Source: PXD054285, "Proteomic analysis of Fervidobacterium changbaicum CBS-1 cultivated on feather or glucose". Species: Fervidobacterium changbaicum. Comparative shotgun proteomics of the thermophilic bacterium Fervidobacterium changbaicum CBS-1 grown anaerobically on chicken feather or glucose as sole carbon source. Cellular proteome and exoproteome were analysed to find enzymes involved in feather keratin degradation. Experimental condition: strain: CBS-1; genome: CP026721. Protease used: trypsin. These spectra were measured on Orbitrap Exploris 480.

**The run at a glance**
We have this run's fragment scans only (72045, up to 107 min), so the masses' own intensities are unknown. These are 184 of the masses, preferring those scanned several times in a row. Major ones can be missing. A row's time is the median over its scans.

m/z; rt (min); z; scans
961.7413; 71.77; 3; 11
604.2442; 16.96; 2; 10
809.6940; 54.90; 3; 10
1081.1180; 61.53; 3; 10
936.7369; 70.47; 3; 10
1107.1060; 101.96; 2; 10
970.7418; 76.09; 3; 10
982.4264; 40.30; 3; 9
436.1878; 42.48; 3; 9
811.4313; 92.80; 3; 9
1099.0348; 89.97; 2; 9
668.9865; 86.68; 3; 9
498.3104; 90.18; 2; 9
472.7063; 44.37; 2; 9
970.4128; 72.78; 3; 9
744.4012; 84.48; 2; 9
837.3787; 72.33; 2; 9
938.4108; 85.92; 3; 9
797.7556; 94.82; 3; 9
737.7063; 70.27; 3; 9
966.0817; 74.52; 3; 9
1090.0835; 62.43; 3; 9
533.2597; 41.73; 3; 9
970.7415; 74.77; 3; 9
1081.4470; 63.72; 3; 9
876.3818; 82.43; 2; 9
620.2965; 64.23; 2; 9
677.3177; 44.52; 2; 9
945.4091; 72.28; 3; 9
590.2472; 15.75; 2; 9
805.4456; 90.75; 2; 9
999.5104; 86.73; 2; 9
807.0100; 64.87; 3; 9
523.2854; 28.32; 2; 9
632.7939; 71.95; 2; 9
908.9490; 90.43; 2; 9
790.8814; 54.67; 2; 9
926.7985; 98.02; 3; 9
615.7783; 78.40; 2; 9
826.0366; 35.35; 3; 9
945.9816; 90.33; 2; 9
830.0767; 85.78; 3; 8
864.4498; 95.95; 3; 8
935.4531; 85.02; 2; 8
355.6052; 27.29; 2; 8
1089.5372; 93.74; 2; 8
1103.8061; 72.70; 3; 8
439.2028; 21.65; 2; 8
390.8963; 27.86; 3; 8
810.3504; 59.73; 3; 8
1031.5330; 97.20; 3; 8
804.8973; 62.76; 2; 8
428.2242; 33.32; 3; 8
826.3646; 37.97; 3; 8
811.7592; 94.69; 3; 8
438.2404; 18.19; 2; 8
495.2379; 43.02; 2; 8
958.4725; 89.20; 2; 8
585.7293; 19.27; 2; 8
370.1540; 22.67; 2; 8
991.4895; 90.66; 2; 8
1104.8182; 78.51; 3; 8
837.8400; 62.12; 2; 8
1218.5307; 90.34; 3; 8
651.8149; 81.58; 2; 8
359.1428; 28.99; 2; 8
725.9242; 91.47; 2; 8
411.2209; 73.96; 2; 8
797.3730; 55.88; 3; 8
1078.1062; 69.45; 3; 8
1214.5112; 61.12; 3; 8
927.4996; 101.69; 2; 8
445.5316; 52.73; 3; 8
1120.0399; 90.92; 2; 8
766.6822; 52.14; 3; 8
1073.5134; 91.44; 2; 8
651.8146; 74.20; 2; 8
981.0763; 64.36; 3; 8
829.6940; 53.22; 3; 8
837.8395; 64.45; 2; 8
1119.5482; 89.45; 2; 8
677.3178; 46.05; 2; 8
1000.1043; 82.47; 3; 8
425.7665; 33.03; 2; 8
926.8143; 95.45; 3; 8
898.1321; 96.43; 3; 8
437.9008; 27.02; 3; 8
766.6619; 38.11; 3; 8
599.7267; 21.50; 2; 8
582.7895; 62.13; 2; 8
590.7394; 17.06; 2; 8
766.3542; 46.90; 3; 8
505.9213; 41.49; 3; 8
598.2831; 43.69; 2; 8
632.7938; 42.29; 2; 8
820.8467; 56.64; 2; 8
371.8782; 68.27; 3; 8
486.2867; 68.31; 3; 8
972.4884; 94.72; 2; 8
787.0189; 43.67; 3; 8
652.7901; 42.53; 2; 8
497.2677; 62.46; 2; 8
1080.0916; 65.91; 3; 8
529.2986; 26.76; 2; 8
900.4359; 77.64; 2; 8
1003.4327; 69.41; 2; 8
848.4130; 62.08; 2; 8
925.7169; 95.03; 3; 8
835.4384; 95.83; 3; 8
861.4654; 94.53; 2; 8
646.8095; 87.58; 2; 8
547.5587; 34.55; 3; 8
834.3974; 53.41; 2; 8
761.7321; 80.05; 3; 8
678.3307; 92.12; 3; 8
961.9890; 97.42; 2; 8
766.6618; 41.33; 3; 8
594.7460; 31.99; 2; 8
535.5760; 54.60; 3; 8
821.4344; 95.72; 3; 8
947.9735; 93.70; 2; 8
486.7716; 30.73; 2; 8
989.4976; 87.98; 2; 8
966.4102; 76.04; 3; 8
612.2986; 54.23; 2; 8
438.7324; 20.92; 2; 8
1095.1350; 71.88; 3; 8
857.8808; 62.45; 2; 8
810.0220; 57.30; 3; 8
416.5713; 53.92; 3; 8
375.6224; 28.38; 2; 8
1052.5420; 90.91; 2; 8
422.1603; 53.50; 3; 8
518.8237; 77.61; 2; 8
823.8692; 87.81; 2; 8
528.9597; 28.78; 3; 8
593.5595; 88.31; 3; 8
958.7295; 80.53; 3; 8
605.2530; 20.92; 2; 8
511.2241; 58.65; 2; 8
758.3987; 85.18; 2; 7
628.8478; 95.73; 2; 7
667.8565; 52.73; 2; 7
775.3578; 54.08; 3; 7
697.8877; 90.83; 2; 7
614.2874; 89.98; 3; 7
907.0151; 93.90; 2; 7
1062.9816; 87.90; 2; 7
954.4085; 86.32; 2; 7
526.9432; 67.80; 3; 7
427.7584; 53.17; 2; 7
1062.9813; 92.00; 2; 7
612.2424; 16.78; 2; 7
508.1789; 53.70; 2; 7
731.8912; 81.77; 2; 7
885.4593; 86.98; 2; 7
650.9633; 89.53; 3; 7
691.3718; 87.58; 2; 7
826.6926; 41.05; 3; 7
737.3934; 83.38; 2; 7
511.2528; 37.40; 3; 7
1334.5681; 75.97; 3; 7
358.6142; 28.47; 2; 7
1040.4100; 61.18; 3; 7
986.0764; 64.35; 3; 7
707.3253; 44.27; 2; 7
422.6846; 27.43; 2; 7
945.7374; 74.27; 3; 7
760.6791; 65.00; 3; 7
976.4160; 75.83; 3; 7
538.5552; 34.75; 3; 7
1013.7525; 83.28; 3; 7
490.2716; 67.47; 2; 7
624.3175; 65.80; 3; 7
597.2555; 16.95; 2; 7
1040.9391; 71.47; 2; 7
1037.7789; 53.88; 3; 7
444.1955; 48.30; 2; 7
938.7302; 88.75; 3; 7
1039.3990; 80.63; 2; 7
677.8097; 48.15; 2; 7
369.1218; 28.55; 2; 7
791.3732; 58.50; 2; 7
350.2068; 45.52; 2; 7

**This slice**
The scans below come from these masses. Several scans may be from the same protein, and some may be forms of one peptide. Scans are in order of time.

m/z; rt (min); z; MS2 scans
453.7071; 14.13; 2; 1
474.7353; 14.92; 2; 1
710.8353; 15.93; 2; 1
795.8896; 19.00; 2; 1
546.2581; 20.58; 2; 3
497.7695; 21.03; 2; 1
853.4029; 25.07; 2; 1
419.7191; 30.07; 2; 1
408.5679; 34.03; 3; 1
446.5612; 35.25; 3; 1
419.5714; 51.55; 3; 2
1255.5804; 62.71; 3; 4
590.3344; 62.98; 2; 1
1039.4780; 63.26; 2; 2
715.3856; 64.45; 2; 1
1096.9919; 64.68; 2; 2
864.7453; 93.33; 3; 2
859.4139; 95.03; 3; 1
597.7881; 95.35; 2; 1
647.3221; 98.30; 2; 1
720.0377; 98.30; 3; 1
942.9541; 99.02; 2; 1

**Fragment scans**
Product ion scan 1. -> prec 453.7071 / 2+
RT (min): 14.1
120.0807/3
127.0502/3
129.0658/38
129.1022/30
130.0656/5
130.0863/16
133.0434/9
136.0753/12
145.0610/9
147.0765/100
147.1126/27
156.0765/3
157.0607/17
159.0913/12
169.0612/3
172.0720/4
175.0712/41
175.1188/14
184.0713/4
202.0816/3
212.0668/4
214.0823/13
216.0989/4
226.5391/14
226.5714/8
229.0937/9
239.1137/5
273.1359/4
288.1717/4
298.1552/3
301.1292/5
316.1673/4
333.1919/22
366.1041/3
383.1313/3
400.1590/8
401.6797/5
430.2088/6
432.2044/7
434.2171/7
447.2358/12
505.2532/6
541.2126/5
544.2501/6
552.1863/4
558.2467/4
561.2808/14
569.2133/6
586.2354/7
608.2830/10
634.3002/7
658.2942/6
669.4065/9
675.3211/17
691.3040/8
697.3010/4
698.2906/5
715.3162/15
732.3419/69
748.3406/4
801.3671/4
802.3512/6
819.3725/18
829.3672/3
Ranking:
1. SSGNNNWK | 99%
Protein: GLUG domain-containing protein (CBS1_07545, A0ABX5QT97)
Ions assigned: 127.0502 SG-H2O internal; 129.1022 y1-H2O; 130.0863 y1-NH3; 145.0610 SG internal; 147.0765 a2; 147.1126 y1; 157.0607 b2-H2O; 159.0913 immonium W; 172.0720 GN internal; 175.0712 b2; 214.0823 b3-H2O; 229.0937 NN internal; 273.1359 NW-CO internal; 301.1292 NW internal; 316.1673 y2-NH3; 333.1919 y2; 400.1590 GNNN internal; 401.6797 y7-NH3²⁺; 430.2088 y3-NH3; 447.2358 y3; 544.2501 y4-NH3; 561.2808 y4; 658.2942 y5-NH3; 675.3211 y5; 715.3162 y6-NH3; 732.3419 y6; 801.3671 y7-H2O; 802.3512 y7-NH3; 819.3725 y7

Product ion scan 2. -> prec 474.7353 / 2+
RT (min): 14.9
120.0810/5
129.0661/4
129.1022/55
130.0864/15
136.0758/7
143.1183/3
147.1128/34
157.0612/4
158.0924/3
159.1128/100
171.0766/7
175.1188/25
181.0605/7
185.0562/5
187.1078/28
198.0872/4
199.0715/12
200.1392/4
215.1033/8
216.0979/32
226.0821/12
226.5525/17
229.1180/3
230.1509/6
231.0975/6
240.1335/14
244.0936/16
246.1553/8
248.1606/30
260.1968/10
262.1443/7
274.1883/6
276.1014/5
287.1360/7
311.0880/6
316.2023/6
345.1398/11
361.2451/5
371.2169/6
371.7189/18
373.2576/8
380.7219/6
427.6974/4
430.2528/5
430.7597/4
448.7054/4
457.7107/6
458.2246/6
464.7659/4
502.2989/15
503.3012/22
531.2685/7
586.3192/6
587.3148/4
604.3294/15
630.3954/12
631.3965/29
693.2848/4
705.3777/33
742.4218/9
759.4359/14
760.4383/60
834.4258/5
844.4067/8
Ranking:
1. NETENITK | 99%
Protein: Biotin--[acetyl-CoA-carboxylase] ligase (CBS1_05735, A0ABX5QT43)
Ions assigned: 129.1022 y1-H2O; 130.0864 y1-NH3; 147.1128 y1; 216.0979 a2; 226.0821 b2-H2O; 230.1509 y2-H2O; 244.0936 b2; 248.1606 y2; 345.1398 b3; 361.2451 y3; 458.2246 TENI internal; 586.3192 y5-H2O; 604.3294 y5; 705.3777 y6; 834.4258 y7

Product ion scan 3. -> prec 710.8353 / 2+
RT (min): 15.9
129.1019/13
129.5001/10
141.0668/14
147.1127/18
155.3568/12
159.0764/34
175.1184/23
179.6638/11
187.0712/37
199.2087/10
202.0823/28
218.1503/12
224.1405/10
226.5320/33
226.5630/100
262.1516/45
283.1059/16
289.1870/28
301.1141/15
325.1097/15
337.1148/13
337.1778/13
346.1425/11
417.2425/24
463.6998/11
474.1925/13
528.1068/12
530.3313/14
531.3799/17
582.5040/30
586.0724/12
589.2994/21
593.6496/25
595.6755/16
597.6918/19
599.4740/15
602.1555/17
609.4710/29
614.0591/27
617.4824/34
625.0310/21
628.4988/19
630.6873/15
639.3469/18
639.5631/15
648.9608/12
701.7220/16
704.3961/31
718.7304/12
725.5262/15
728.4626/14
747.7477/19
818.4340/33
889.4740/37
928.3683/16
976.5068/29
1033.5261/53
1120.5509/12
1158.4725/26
Ranking:
1. GENSGSANSSLQAAK | 99%
Protein: GLUG domain-containing protein (CBS1_07545, A0ABX5QT97)
Ions assigned: 129.1019 y1-H2O; 147.1127 y1; 159.0764 a2; 187.0712 b2; 218.1503 y2; 283.1059 b3-H2O; 289.1870 y3; 301.1141 b3; 417.2425 y4; 530.3313 y5; 704.3961 y7; 818.4340 y8; 889.4740 y9; 976.5068 y10; 1033.5261 y11; 1120.5509 y12

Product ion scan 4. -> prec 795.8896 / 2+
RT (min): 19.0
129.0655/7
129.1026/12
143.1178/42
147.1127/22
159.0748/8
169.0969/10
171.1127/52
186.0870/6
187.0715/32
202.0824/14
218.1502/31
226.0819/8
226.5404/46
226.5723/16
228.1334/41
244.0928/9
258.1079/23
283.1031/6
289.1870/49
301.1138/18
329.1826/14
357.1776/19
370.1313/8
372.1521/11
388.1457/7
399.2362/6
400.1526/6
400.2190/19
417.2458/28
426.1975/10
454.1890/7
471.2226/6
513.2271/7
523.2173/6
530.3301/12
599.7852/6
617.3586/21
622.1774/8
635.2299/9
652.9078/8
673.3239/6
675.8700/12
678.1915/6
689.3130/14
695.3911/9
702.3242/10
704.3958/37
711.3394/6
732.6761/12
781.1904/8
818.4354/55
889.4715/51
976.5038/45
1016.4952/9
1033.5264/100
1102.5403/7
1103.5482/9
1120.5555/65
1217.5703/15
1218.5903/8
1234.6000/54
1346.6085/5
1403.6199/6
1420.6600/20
Relative to scan 3, this peptide measures about 170.11 Da heavier. Recurring here: that scan's y4, y5, y7, y8, y9, y10, y11 and y12. Moved by the same mass: that scan's b2 to 357.1776 (b4 here), b3 to 471.2226 (b5 here).
Ranking:
1. VAGENSGSANSSLQAAK | 99%
Protein: GLUG domain-containing protein (CBS1_07545, A0ABX5QT97)
Ions assigned: 129.0655 AG internal; 129.1026 y1-H2O; 143.1178 a2; 147.1127 y1; 159.0748 SA internal; 171.1127 b2; 186.0870 AN internal; 187.0715 GE internal; 202.0824 NS internal; 218.1502 y2; 226.0819 EN-H2O internal; 228.1334 b3; 244.0928 EN internal; 258.1079 AGE internal; 283.1031 GEN-H2O internal; 289.1870 y3; 301.1138 GEN internal; 329.1826 a4; 357.1776 b4; 372.1521 AGEN internal; 388.1457 GENS internal; 399.2362 y4-H2O; 400.2190 y4-NH3; 417.2458 y4; 454.1890 b5-NH3; 471.2226 b5; 530.3301 y5; 617.3586 y6; 673.3239 y14-H2O²⁺; 702.3242 y15-NH3²⁺; 704.3958 y7; 818.4354 y8; 889.4715 y9; 976.5038 y10; 1016.4952 y11-NH3; 1033.5264 y11; 1102.5403 y12-H2O; 1103.5482 y12-H2O M+1; 1120.5555 y12; 1217.5703 y13-NH3; 1234.6000 y13; 1346.6085 y14-NH3; 1420.6600 y15

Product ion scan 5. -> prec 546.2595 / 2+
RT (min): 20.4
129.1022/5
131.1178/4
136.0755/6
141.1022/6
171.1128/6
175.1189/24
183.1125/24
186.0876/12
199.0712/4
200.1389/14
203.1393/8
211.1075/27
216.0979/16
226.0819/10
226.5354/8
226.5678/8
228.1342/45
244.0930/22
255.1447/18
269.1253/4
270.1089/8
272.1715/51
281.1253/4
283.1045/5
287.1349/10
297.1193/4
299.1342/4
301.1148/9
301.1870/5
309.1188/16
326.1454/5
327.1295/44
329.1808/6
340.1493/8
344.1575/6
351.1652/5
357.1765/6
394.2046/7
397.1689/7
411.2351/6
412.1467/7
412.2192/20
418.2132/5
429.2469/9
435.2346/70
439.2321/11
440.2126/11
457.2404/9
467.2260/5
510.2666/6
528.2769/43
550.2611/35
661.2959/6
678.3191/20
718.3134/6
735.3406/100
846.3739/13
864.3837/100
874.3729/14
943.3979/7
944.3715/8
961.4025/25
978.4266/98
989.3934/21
Ranking:
1. INEGQDYPR | 99%
Protein: GLUG domain-containing protein (CBS1_07545, A0ABX5QT97)
Ions assigned: 136.0755 immonium Y; 175.1189 y1; 186.0876 GQ internal; 200.1389 a2; 211.1075 b2-NH3; 216.0979 NE-CO internal; 226.0819 NE-H2O internal; 228.1342 b2; 244.0930 NE internal; 255.1447 y2-NH3; 272.1715 y2; 283.1045 NEG-H2O internal; 301.1148 NEG internal; 329.1808 a3; 340.1493 b3-NH3; 357.1765 b3; 397.1689 b4-NH3; 435.2346 y3; 550.2611 y4; 661.2959 y5-NH3; 678.3191 y5; 718.3134 y6-NH3; 735.3406 y6; 846.3739 y7-H2O; 864.3837 y7; 961.4025 y8-NH3; 978.4266 y8

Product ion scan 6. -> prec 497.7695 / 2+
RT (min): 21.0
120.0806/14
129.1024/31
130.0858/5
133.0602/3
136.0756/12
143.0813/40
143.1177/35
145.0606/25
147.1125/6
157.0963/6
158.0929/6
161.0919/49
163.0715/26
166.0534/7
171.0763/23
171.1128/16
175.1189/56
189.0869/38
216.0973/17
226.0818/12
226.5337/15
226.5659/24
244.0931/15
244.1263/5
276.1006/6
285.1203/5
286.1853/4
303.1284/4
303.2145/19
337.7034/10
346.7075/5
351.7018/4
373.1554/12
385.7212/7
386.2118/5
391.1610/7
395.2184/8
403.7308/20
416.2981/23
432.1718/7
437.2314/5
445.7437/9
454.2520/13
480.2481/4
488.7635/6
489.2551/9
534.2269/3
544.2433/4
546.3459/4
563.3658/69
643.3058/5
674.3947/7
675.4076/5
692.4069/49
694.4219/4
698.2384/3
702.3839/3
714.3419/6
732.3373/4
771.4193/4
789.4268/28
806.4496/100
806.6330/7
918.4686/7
Ranking:
1. STNEFLKR | 99%
Protein: Biotin--[acetyl-CoA-carboxylase] ligase (CBS1_05735, A0ABX5QT43)
Ions assigned: 120.0806 immonium F; 158.0929 y1-NH3; 161.0919 a2; 171.0763 b2-H2O; 175.1189 y1; 189.0869 b2; 216.0973 TN internal; 226.0818 NE-H2O internal; 244.0931 NE internal; 285.1203 b3-H2O; 286.1853 y2-NH3; 303.1284 b3; 303.2145 y2; 337.7034 y5-H2O²⁺; 346.7075 y5²⁺; 391.1610 NEF internal; 395.2184 y6-NH3²⁺; 403.7308 y6²⁺; 416.2981 y3; 432.1718 b4; 445.7437 y7-NH3²⁺; 454.2520 y7²⁺; 488.7635 prec-H2O²⁺; 489.2551 prec-NH3²⁺; 563.3658 y4; 674.3947 y5-H2O; 692.4069 y5; 789.4268 y6-NH3; 806.4496 y6

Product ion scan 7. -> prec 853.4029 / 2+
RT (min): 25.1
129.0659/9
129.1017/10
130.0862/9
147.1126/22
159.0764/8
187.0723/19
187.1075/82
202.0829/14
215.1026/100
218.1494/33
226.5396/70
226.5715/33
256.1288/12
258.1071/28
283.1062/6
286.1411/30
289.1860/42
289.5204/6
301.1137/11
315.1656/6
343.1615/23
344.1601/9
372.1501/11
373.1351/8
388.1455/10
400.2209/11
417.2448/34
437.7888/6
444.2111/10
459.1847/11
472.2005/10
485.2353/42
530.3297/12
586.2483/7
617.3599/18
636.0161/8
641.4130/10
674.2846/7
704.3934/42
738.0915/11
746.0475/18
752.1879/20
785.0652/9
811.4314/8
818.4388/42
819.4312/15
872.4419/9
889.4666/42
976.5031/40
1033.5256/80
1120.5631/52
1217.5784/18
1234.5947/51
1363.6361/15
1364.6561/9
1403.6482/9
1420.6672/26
Compared with scan 4, the neutral mass is about 115.03 Da heavier. The peaks in common include scan 4's y7, y8, y9, y10, y11, y12, y13 and y15. Shifted by that mass: that scan's b2 to 286.1411 (b3 here), b3 to 343.1615 (b4 here), b4 to 472.2005 (b5 here), b5 to 586.2483 (b6 here).
Ranking:
1. DVAGENSGSANSSLQAAK | 99%
Protein: GLUG domain-containing protein (CBS1_07545, A0ABX5QT97)
Ions assigned: 129.0659 AG internal; 129.1017 y1-H2O; 130.0862 y1-NH3; 147.1126 y1; 159.0764 SA internal; 187.0723 GE internal; 187.1075 a2; 202.0829 NS internal; 215.1026 b2; 218.1494 y2; 258.1071 AGE internal; 286.1411 b3; 289.1860 y3; 301.1137 GEN internal; 315.1656 a4; 343.1615 b4; 372.1501 AGEN internal; 388.1455 GENS internal; 400.2209 y4-NH3; 417.2448 y4; 444.2111 a5; 472.2005 b5; 530.3297 y5; 586.2483 b6; 617.3599 y6; 704.3934 y7; 818.4388 y8; 872.4419 y9-NH3; 889.4666 y9; 976.5031 y10; 1033.5256 y11; 1120.5631 y12; 1217.5784 y13-NH3; 1234.5947 y13; 1363.6361 y14; 1403.6482 y15-NH3; 1420.6672 y15

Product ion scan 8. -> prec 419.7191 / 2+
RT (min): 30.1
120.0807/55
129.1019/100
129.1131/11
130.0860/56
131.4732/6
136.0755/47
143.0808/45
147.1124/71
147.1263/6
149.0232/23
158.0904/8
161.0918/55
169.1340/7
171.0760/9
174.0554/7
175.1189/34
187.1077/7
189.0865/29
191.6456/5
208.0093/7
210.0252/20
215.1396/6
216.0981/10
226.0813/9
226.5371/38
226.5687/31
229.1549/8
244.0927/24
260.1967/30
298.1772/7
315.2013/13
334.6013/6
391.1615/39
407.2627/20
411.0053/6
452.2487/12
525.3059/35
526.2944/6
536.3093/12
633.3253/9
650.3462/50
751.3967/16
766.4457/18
Compared with scan 6, this peptide measures about 156.10 Da lighter. Recurring here: scan 6's b2. Shifted by that mass: scan 6's y2 to 147.1124 (y1 here), y3 to 260.1967 (y2 here), y4 to 407.2627 (y3 here), y5 to 536.3093 (y4 here), y6 to 650.3462 (y5 here).
Ranking:
1. STNEFLK | 99%
Protein: Biotin--[acetyl-CoA-carboxylase] ligase (CBS1_05735, A0ABX5QT43)
Ions assigned: 120.0807 immonium F; 129.1019 y1-H2O; 130.0860 y1-NH3; 147.1124 y1; 161.0918 a2; 171.0760 b2-H2O; 189.0865 b2; 216.0981 TN internal; 226.0813 NE-H2O internal; 244.0927 NE internal; 260.1967 y2; 391.1615 NEF internal; 407.2627 y3; 536.3093 y4; 633.3253 y5-NH3; 650.3462 y5; 751.3967 y6

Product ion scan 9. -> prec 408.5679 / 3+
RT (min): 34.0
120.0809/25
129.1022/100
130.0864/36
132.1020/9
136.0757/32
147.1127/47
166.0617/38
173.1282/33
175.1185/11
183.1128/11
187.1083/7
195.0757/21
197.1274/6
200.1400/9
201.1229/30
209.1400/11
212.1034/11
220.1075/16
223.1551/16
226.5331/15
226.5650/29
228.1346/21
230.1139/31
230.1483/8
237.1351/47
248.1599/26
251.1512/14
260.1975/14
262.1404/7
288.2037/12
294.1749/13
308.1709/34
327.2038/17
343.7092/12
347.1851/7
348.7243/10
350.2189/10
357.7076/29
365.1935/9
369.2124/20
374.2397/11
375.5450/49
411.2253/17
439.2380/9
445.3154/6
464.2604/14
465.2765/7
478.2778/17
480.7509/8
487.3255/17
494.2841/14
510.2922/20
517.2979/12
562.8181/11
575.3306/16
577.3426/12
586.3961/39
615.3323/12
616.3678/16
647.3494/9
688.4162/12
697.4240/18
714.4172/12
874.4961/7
Ranking:
1. VHLNLHVYTK | 99%
Protein: Biotin--[acetyl-CoA-carboxylase] ligase (CBS1_05735, A0ABX5QT43)
Ions assigned: 129.1022 y1-H2O; 130.0864 y1-NH3; 136.0757 immonium Y; 147.1127 y1; 209.1400 a2; 230.1483 y2-H2O; 237.1351 b2; 248.1599 y2; 350.2189 b3; 357.7076 b6²⁺; 365.1935 HLN internal; 375.5450 y9³⁺; 411.2253 y3; 464.2604 b4; 478.2778 HLNL internal; 494.2841 y8²⁺; 510.2922 y4; 562.8181 y9²⁺; 577.3426 b5; 647.3494 y5

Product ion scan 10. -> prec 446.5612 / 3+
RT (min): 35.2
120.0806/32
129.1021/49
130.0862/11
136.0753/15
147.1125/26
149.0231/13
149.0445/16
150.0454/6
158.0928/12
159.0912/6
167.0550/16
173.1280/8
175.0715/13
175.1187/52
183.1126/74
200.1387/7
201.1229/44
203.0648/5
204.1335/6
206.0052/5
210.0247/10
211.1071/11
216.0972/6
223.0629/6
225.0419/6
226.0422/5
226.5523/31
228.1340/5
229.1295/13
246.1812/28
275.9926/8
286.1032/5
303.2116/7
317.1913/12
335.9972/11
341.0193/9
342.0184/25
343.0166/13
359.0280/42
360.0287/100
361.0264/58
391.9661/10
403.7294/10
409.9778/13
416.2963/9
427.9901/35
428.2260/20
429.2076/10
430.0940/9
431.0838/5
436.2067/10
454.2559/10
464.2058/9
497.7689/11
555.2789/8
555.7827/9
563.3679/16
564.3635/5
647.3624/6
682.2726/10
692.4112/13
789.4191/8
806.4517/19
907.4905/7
Compared with scan 6, this peptide measures about 343.14 Da heavier. The peaks in common include that scan's y1, y2, y3, y4, y5, y6, y6²⁺ and y7²⁺.
Ranking:
1. EVDSTNEFLKR | 99%
Protein: Biotin--[acetyl-CoA-carboxylase] ligase (CBS1_05735, A0ABX5QT43)
Ions assigned: 120.0806 immonium F; 158.0928 y1-NH3; 175.1187 y1; 200.1387 y3-NH3²⁺; 201.1229 a2; 211.1071 b2-H2O; 303.2116 y2; 403.7294 y6²⁺; 416.2963 y3; 454.2559 y7²⁺; 497.7689 y8²⁺; 555.2789 y9²⁺; 555.7827 y9²⁺ M+1; 563.3679 y4; 692.4112 y5; 789.4191 y6-NH3; 806.4517 y6; 907.4905 y7

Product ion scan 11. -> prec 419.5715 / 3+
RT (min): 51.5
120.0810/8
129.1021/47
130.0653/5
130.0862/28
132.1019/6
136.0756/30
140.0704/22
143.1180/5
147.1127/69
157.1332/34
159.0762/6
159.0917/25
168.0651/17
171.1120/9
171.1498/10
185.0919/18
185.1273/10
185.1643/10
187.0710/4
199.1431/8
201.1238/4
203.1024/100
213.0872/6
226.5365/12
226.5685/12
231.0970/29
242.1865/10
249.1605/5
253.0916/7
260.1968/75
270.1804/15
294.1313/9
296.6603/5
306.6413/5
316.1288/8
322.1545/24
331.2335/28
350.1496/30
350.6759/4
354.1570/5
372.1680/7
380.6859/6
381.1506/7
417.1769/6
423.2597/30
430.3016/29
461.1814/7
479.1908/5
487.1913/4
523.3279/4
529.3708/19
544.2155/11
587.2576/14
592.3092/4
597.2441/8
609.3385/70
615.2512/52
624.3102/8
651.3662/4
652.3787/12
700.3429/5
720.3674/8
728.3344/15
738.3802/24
Ranking:
1. SFHDGAIVVAIK | 99%
Protein: Biotin--[acetyl-CoA-carboxylase] ligase (CBS1_05735, A0ABX5QT43)
Ions assigned: 120.0810 immonium F; 129.1021 y1-H2O; 130.0862 y1-NH3; 147.1127 y1; 242.1865 y2-H2O; 260.1968 y2; 270.1804 VVA internal; 331.2335 y3; 354.1570 b3-H2O; 372.1680 b3; 381.1506 HDGA internal; 430.3016 y4; 487.1913 b4; 529.3708 y5; 544.2155 b5; 587.2576 a6; 597.2441 b6-H2O; 615.2512 b6; 700.3429 a7; 728.3344 b7

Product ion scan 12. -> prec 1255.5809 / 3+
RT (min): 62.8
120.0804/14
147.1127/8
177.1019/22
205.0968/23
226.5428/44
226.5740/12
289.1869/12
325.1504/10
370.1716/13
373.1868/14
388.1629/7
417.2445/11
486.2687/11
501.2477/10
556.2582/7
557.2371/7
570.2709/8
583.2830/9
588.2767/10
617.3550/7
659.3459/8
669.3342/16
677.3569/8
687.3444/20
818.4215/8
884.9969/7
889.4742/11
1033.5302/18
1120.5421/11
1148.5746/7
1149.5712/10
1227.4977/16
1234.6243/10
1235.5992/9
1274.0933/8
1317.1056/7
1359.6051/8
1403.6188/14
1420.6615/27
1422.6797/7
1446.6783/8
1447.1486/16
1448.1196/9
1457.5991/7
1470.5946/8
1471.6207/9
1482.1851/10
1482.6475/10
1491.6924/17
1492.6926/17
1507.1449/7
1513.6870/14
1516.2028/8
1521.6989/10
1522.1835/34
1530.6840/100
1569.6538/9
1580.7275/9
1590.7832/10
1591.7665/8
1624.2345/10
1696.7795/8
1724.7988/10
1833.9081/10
Relative to scan 7, the neutral mass is about 2058.93 Da heavier. The peaks in common include that scan's y3, y4, y6, y8, y9, y11, y12 and y15.
Ranking:
1. GFIGGSSVPASSSSGNNYFDKDVAGENSGSANSSLQAAK | 90%
Protein: GLUG domain-containing protein (CBS1_07545, A0ABX5QT97)
Ions assigned: 120.0804 immonium F; 147.1127 y1; 177.1019 a2; 205.0968 b2; 289.1869 y3; 417.2445 y4; 501.2477 b6-H2O; 588.2767 b7-H2O; 617.3550 y6; 687.3444 b8-H2O; 818.4215 y8; 889.4742 y9; 1033.5302 y11; 1120.5421 y12; 1234.6243 y13; 1359.6051 y27²⁺; 1403.6188 y15-NH3; 1420.6615 y15; 1482.1851 y30²⁺; 1491.6924 y16; 1492.6926 y16 M+1; 1521.6989 y31-H2O²⁺; 1522.1835 b32-H2O²⁺; 1530.6840 y31²⁺; 1590.7832 y17; 1833.9081 y19

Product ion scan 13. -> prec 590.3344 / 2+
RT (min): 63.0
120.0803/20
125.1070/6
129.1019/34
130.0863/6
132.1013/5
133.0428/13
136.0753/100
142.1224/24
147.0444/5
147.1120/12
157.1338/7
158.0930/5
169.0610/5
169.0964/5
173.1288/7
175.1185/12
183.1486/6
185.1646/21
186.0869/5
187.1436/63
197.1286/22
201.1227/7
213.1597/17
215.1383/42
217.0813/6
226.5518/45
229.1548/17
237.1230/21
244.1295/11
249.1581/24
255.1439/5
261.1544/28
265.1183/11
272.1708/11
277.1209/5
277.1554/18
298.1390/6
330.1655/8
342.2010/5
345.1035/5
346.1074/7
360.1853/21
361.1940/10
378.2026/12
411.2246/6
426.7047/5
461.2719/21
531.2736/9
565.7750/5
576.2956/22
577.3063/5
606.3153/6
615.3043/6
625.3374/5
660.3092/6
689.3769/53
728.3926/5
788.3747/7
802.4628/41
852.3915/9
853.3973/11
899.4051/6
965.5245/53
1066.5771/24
Ranking:
1. ITYLLDSINK | 85%
Ions assigned: 129.1019 y1-H2O; 130.0863 y1-NH3; 136.0753 immonium Y; 147.1120 y1; 173.1288 SI-CO internal; 187.1436 a2; 197.1286 b2-H2O; 201.1227 SI internal; 215.1383 b2; 237.1230 TY-CO internal; 244.1295 y2-NH3; 249.1581 YL-CO internal; 261.1544 y2; 265.1183 TY internal; 277.1554 YL internal; 342.2010 LLD internal; 378.2026 b3; 461.2719 y4; 576.2956 y5; 689.3769 y6; 802.4628 y7; 965.5245 y8; 1066.5771 y9

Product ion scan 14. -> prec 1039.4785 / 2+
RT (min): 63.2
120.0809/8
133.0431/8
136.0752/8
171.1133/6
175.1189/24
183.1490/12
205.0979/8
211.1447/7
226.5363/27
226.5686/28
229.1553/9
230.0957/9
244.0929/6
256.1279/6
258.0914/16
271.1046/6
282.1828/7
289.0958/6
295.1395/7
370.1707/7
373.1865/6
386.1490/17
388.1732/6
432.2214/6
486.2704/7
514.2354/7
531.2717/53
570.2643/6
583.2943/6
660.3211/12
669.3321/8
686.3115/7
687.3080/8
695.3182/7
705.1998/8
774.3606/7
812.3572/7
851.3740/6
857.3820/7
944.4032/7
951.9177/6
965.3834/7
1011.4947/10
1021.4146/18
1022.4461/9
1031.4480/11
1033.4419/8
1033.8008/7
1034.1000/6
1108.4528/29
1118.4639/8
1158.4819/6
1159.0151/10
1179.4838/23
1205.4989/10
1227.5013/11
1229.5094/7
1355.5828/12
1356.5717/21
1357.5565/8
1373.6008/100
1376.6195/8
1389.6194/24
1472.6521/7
Ranking:
1. GFIGGSSVPASSSSGNNYFDK | 99%
Protein: GLUG domain-containing protein (CBS1_07545, A0ABX5QT97)
Ions assigned: 120.0809 immonium F; 136.0752 immonium Y; 205.0979 b2; 256.1279 PAS internal; 432.2214 b5; 686.3115 y5; 687.3080 y13²⁺; 857.3820 y7; 944.4032 y8; 1031.4480 y9; 1118.4639 y10; 1205.4989 y11; 1355.5828 y13-H2O; 1356.5717 y13-NH3; 1373.6008 y13; 1472.6521 y14

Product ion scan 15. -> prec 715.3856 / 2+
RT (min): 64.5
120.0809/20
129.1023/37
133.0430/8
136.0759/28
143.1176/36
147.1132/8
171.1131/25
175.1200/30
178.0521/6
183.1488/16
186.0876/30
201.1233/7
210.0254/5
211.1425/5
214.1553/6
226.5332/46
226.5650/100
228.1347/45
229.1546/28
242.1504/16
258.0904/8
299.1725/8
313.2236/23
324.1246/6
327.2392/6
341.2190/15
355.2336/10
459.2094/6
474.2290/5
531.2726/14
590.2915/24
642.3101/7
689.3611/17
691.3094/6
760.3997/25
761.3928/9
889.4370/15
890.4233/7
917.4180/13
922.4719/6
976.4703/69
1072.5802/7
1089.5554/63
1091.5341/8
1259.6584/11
Ranking:
1. VAGILSEAVSVNDR | 99%
Protein: Biotin--[acetyl-CoA-carboxylase] ligase (CBS1_05735, A0ABX5QT43)
Ions assigned: 143.1176 a2; 171.1131 b2; 175.1200 y1; 201.1233 LS internal; 228.1347 b3; 242.1504 AGI internal; 313.2236 a4; 341.2190 b4; 355.2336 AGIL internal; 590.2915 y5; 689.3611 y6; 760.3997 y7; 889.4370 y8; 976.4703 y9; 1089.5554 y10; 1259.6584 y12

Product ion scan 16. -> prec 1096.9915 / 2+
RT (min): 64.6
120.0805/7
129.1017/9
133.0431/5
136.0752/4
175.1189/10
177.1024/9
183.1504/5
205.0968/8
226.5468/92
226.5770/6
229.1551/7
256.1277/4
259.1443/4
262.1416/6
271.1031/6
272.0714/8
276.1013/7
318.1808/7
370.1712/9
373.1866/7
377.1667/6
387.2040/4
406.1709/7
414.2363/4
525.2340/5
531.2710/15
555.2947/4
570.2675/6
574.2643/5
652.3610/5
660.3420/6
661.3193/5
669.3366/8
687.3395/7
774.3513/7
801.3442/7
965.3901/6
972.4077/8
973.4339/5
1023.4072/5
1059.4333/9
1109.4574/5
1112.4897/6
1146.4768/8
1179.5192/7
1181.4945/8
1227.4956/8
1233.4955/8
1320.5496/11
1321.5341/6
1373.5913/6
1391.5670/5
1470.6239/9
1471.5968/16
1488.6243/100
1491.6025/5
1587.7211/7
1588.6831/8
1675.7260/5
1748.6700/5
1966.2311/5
Against scan 14, this peptide measures about 115.03 Da heavier. Shared peaks include that scan's b2. Shifted by that mass: scan 14's y5 to 801.3442 (y6 here), y7 to 972.4077 (y8 here), y8 to 1059.4333 (y9 here), y9 to 1146.4768 (y10 here), y10 to 1233.4955 (y11 here).
Ranking:
1. GFIGGSSVPASSSSGNNYFDKD | 99%
Protein: GLUG domain-containing protein (CBS1_07545, A0ABX5QT97)
Ions assigned: 120.0805 immonium F; 136.0752 immonium Y; 177.1024 a2; 205.0968 b2; 256.1277 PAS internal; 262.1416 y2; 318.1808 b3; 377.1667 y3; 687.3395 b8-H2O; 801.3442 y6; 972.4077 y8; 1059.4333 y9; 1146.4768 y10; 1233.4955 y11; 1320.5496 y12; 1391.5670 y13; 1470.6239 y14-H2O; 1471.5968 y14-NH3; 1488.6243 y14; 1587.7211 y15

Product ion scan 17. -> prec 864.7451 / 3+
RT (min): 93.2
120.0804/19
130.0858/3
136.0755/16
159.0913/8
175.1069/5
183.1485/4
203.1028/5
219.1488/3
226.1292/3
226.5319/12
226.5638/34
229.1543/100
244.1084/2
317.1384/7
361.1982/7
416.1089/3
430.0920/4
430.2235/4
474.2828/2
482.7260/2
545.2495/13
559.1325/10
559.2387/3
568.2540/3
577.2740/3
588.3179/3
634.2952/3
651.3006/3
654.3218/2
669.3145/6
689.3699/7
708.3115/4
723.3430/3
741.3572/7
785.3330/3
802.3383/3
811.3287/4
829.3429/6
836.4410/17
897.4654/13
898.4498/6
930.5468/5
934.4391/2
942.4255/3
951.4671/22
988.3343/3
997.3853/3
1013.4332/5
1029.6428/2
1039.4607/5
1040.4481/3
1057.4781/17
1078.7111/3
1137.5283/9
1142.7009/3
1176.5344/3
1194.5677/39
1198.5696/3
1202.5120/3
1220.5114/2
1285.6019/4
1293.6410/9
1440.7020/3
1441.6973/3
Ranking:
1. TTTEM[+15.9949]KQQSTFVGWDFTNIWR | 99%
Protein: GLUG domain-containing protein (CBS1_07545, A0ABX5QT97)
Ions assigned: 120.0804 immonium F; 159.0913 immonium W; 175.1069 a2; 203.1028 b2; 361.1982 y2; 474.2828 y3; 482.7260 b8²⁺; 568.2540 b10-NH3²⁺; 588.3179 y4; 689.3699 y5; 836.4410 y6; 934.4391 y7-NH3; 951.4671 y7; 1194.5677 y9; 1293.6410 y10; 1440.7020 y11; 1441.6973 y11 M+1

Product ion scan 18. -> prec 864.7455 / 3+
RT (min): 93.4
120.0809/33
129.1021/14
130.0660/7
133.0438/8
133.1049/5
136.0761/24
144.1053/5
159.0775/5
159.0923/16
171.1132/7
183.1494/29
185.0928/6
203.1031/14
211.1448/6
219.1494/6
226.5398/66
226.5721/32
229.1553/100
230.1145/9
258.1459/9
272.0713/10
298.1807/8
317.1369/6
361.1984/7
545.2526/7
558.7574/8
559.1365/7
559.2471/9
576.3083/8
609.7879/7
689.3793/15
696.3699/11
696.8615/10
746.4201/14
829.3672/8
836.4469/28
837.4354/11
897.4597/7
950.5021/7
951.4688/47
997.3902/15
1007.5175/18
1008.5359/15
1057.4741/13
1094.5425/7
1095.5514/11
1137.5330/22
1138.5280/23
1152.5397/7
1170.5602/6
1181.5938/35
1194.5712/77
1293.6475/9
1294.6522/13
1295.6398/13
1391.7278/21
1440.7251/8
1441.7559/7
Same precursor as scan 17 and at about the same time. Shared peaks include that scan's b2, y2, y5, y6, y7, y9, y10 and y11.
Ranking:
1. TTTEM[+15.9949]KQQSTFVGWDFTNIWR | 90%
Protein: GLUG domain-containing protein (CBS1_07545, A0ABX5QT97)
Ions assigned: 120.0809 immonium F; 159.0923 immonium W; 185.0928 b2-H2O; 203.1031 b2; 361.1984 y2; 689.3793 y5; 836.4469 y6; 951.4688 y7; 1137.5330 y8; 1138.5280 y8 M+1; 1152.5397 b10; 1194.5712 y9; 1293.6475 y10; 1294.6522 y10 M+1; 1440.7251 y11

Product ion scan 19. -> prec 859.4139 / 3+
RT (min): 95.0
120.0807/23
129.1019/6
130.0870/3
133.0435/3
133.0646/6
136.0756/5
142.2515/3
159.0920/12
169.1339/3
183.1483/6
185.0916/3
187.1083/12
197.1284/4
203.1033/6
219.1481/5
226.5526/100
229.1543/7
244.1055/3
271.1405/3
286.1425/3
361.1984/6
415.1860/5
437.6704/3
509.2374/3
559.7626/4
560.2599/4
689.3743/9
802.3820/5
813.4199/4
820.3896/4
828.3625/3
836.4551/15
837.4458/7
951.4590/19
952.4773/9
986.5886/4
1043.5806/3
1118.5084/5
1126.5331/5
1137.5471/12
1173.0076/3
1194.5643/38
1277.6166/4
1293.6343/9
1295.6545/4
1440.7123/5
Relative to scan 17, this peptide measures about 15.99 Da lighter. The peaks in common include that scan's b2, y2, y5, y6, y7, y9, y10 and y11.
Ranking:
1. TTTEMKQQSTFVGWDFTNIWR | 99%
Protein: GLUG domain-containing protein (CBS1_07545, A0ABX5QT97)
Ions assigned: 120.0807 immonium F; 159.0920 immonium W; 185.0916 b2-H2O; 203.1033 b2; 286.1425 b3-H2O; 361.1984 y2; 415.1860 b4-H2O; 509.2374 b9-H2O²⁺; 559.7626 b10-H2O²⁺; 560.2599 b10-NH3²⁺; 689.3743 y5; 802.3820 b7-H2O; 820.3896 b7; 836.4551 y6; 951.4590 y7; 1118.5084 b10-H2O; 1137.5471 y8; 1194.5643 y9; 1293.6343 y10; 1440.7123 y11

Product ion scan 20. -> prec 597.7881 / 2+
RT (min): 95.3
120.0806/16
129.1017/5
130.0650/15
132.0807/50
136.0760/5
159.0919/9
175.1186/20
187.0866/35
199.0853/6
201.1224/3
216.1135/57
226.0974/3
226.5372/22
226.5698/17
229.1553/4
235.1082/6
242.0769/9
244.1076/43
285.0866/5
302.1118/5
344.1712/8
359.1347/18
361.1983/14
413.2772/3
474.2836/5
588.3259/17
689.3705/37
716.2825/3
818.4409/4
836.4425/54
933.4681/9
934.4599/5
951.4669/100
Against scan 19, this peptide measures about 1381.66 Da lighter. The peaks in common include that scan's y2, y5, y6 and y7.
Ranking:
1. GWDFTNIWR | 99%
Protein: GLUG domain-containing protein (CBS1_07545, A0ABX5QT97)
Ions assigned: 120.0806 immonium F; 159.0919 immonium W; 175.1186 y1; 216.1135 a2; 226.0974 b2-H2O; 244.1076 b2; 302.1118 WD internal; 344.1712 y2-NH3; 359.1347 b3; 361.1983 y2; 474.2836 y3; 588.3259 y4; 689.3705 y5; 836.4425 y6; 951.4669 y7

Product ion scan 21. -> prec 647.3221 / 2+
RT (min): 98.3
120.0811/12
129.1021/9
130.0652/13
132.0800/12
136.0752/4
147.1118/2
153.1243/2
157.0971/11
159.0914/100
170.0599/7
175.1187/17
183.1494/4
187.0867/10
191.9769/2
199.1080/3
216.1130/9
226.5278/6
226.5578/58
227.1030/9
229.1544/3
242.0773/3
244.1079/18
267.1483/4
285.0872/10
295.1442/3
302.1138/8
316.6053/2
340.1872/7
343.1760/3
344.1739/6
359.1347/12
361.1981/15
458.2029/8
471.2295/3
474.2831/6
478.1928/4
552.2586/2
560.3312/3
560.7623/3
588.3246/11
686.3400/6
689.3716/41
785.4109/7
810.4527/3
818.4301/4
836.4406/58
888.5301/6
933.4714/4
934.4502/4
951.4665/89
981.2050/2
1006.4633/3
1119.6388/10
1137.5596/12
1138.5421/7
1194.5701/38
Compared with scan 20, the neutral mass is about 99.07 Da heavier. Shared peaks include scan 20's y1, y2, y3, y4, y5, y6 and y7. Moved by the same mass: scan 20's b2 to 343.1760 (b3 here), b3 to 458.2029 (b4 here).
Ranking:
1. VGWDFTNIWR | 99%
Protein: GLUG domain-containing protein (CBS1_07545, A0ABX5QT97)
Ions assigned: 120.0811 immonium F; 129.1021 a2; 157.0971 b2; 159.0914 immonium W; 175.1187 y1; 216.1130 GW-CO internal; 244.1079 GW internal; 302.1138 WD internal; 343.1760 b3; 344.1739 y2-NH3; 359.1347 GWD internal; 361.1981 y2; 458.2029 b4; 474.2831 y3; 478.1928 DFTN internal; 560.7623 y8-NH3²⁺; 588.3246 y4; 689.3716 y5; 818.4301 y6-H2O; 836.4406 y6; 951.4665 y7; 1194.5701 y9

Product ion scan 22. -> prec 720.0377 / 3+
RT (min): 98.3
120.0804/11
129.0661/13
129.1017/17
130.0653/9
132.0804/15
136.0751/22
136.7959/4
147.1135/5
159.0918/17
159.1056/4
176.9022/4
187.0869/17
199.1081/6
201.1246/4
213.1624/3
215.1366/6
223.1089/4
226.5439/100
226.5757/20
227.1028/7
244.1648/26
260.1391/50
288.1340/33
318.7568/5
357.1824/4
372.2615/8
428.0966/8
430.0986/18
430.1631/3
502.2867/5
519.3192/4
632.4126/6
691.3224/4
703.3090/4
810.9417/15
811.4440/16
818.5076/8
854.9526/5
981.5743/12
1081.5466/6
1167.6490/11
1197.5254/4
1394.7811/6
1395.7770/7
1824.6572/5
Ranking:
1. TWYSPEGGLWYSVLFKPK | 99%
Protein: Biotin--[acetyl-CoA-carboxylase] ligase (CBS1_05735, A0ABX5QT43)
Ions assigned: 120.0804 immonium F; 129.1017 y1-H2O; 136.0751 immonium Y; 147.1135 y1; 159.0918 immonium W; 199.1081 PE-CO internal; 227.1028 PE internal; 244.1648 y2; 260.1391 a2; 288.1340 b2; 372.2615 y3; 632.4126 y5; 810.9417 y14²⁺; 811.4440 y14²⁺ M+1; 818.5076 y7; 981.5743 y8; 1167.6490 y9; 1394.7811 y12; 1395.7770 y12 M+1

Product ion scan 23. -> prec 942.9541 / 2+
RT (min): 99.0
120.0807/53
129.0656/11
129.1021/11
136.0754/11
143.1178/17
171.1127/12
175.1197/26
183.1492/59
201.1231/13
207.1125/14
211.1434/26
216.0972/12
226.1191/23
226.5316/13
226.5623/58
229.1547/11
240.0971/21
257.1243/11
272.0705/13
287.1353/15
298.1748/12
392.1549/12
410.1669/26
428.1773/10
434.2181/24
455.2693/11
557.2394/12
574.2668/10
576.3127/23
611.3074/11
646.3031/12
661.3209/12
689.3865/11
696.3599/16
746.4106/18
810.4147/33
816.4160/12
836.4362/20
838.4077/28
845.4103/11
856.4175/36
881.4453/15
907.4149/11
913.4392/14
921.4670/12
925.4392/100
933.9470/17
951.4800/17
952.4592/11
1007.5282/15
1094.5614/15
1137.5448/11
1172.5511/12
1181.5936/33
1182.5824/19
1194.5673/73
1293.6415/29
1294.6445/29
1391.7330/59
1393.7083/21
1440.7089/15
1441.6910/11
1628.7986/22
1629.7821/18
Relative to scan 21, this peptide measures about 591.26 Da heavier. Recurring here: that scan's y1, y5, y6, y7 and y9.
Ranking:
1. QQSTFVGWDFTNIWR | 99%
Protein: GLUG domain-containing protein (CBS1_07545, A0ABX5QT97)
Ions assigned: 120.0807 immonium F; 175.1197 y1; 240.0971 b2-NH3; 257.1243 b2; 428.1773 b4-NH3; 574.2668 b5-H2O; 689.3865 y5; 836.4362 y6; 933.9470 prec-H2O²⁺; 951.4800 y7; 1137.5448 y8; 1194.5673 y9; 1293.6415 y10; 1294.6445 y10 M+1; 1440.7089 y11; 1628.7986 y13

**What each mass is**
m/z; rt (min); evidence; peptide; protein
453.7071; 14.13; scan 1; SSGNNNWK; GLUG domain-containing protein (A0ABX5QT97)
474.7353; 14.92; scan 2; NETENITK; Biotin--[acetyl-CoA-carboxylase] ligase (A0ABX5QT43)
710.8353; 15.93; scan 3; GENSGSANSSLQAAK; GLUG domain-containing protein (A0ABX5QT97)
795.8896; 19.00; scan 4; VAGENSGSANSSLQAAK; GLUG domain-containing protein (A0ABX5QT97)
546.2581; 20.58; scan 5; INEGQDYPR; GLUG domain-containing protein (A0ABX5QT97)
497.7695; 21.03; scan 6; STNEFLKR; Biotin--[acetyl-CoA-carboxylase] ligase (A0ABX5QT43)
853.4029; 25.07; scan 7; DVAGENSGSANSSLQAAK; GLUG domain-containing protein (A0ABX5QT97)
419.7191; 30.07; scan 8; STNEFLK; Biotin--[acetyl-CoA-carboxylase] ligase (A0ABX5QT43)
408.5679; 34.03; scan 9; VHLNLHVYTK; Biotin--[acetyl-CoA-carboxylase] ligase (A0ABX5QT43)
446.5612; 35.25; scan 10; EVDSTNEFLKR; Biotin--[acetyl-CoA-carboxylase] ligase (A0ABX5QT43)
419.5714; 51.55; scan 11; SFHDGAIVVAIK; Biotin--[acetyl-CoA-carboxylase] ligase (A0ABX5QT43)
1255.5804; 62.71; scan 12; GFIGGSSVPASSSSGNNYFDKDVAGENSGSANSSLQAAK; GLUG domain-containing protein (A0ABX5QT97)
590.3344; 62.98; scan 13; ITYLLDSINK; -
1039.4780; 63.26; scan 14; GFIGGSSVPASSSSGNNYFDK; GLUG domain-containing protein (A0ABX5QT97)
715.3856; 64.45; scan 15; VAGILSEAVSVNDR; Biotin--[acetyl-CoA-carboxylase] ligase (A0ABX5QT43)
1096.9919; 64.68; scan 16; GFIGGSSVPASSSSGNNYFDKD; GLUG domain-containing protein (A0ABX5QT97)
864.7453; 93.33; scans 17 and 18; TTTEM[+15.9949]KQQSTFVGWDFTNIWR; GLUG domain-containing protein (A0ABX5QT97)
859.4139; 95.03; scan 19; TTTEMKQQSTFVGWDFTNIWR; GLUG domain-containing protein (A0ABX5QT97)
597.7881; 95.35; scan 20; GWDFTNIWR; GLUG domain-containing protein (A0ABX5QT97)
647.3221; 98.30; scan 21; VGWDFTNIWR; GLUG domain-containing protein (A0ABX5QT97)
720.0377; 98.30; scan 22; TWYSPEGGLWYSVLFKPK; Biotin--[acetyl-CoA-carboxylase] ligase (A0ABX5QT43)
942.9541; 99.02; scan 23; QQSTFVGWDFTNIWR; GLUG domain-containing protein (A0ABX5QT97)

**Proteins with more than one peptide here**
- Scans 1, 3, 4, 5, 7, 12, 14, 16, 17, 18, 19, 20, 21 and 23: 12 peptides of GLUG domain-containing protein (CBS1_07545, A0ABX5QT97). These scans cover residues 666-742 of its 747 residues.
- Scans 2, 6, 8, 9, 10, 11, 15 and 22: 8 peptides of Biotin--[acetyl-CoA-carboxylase] ligase (CBS1_05735, A0ABX5QT43). These scans cover residues 11-21, 25-36, 47-74, 106-119 and 176-183 of its 237 residues.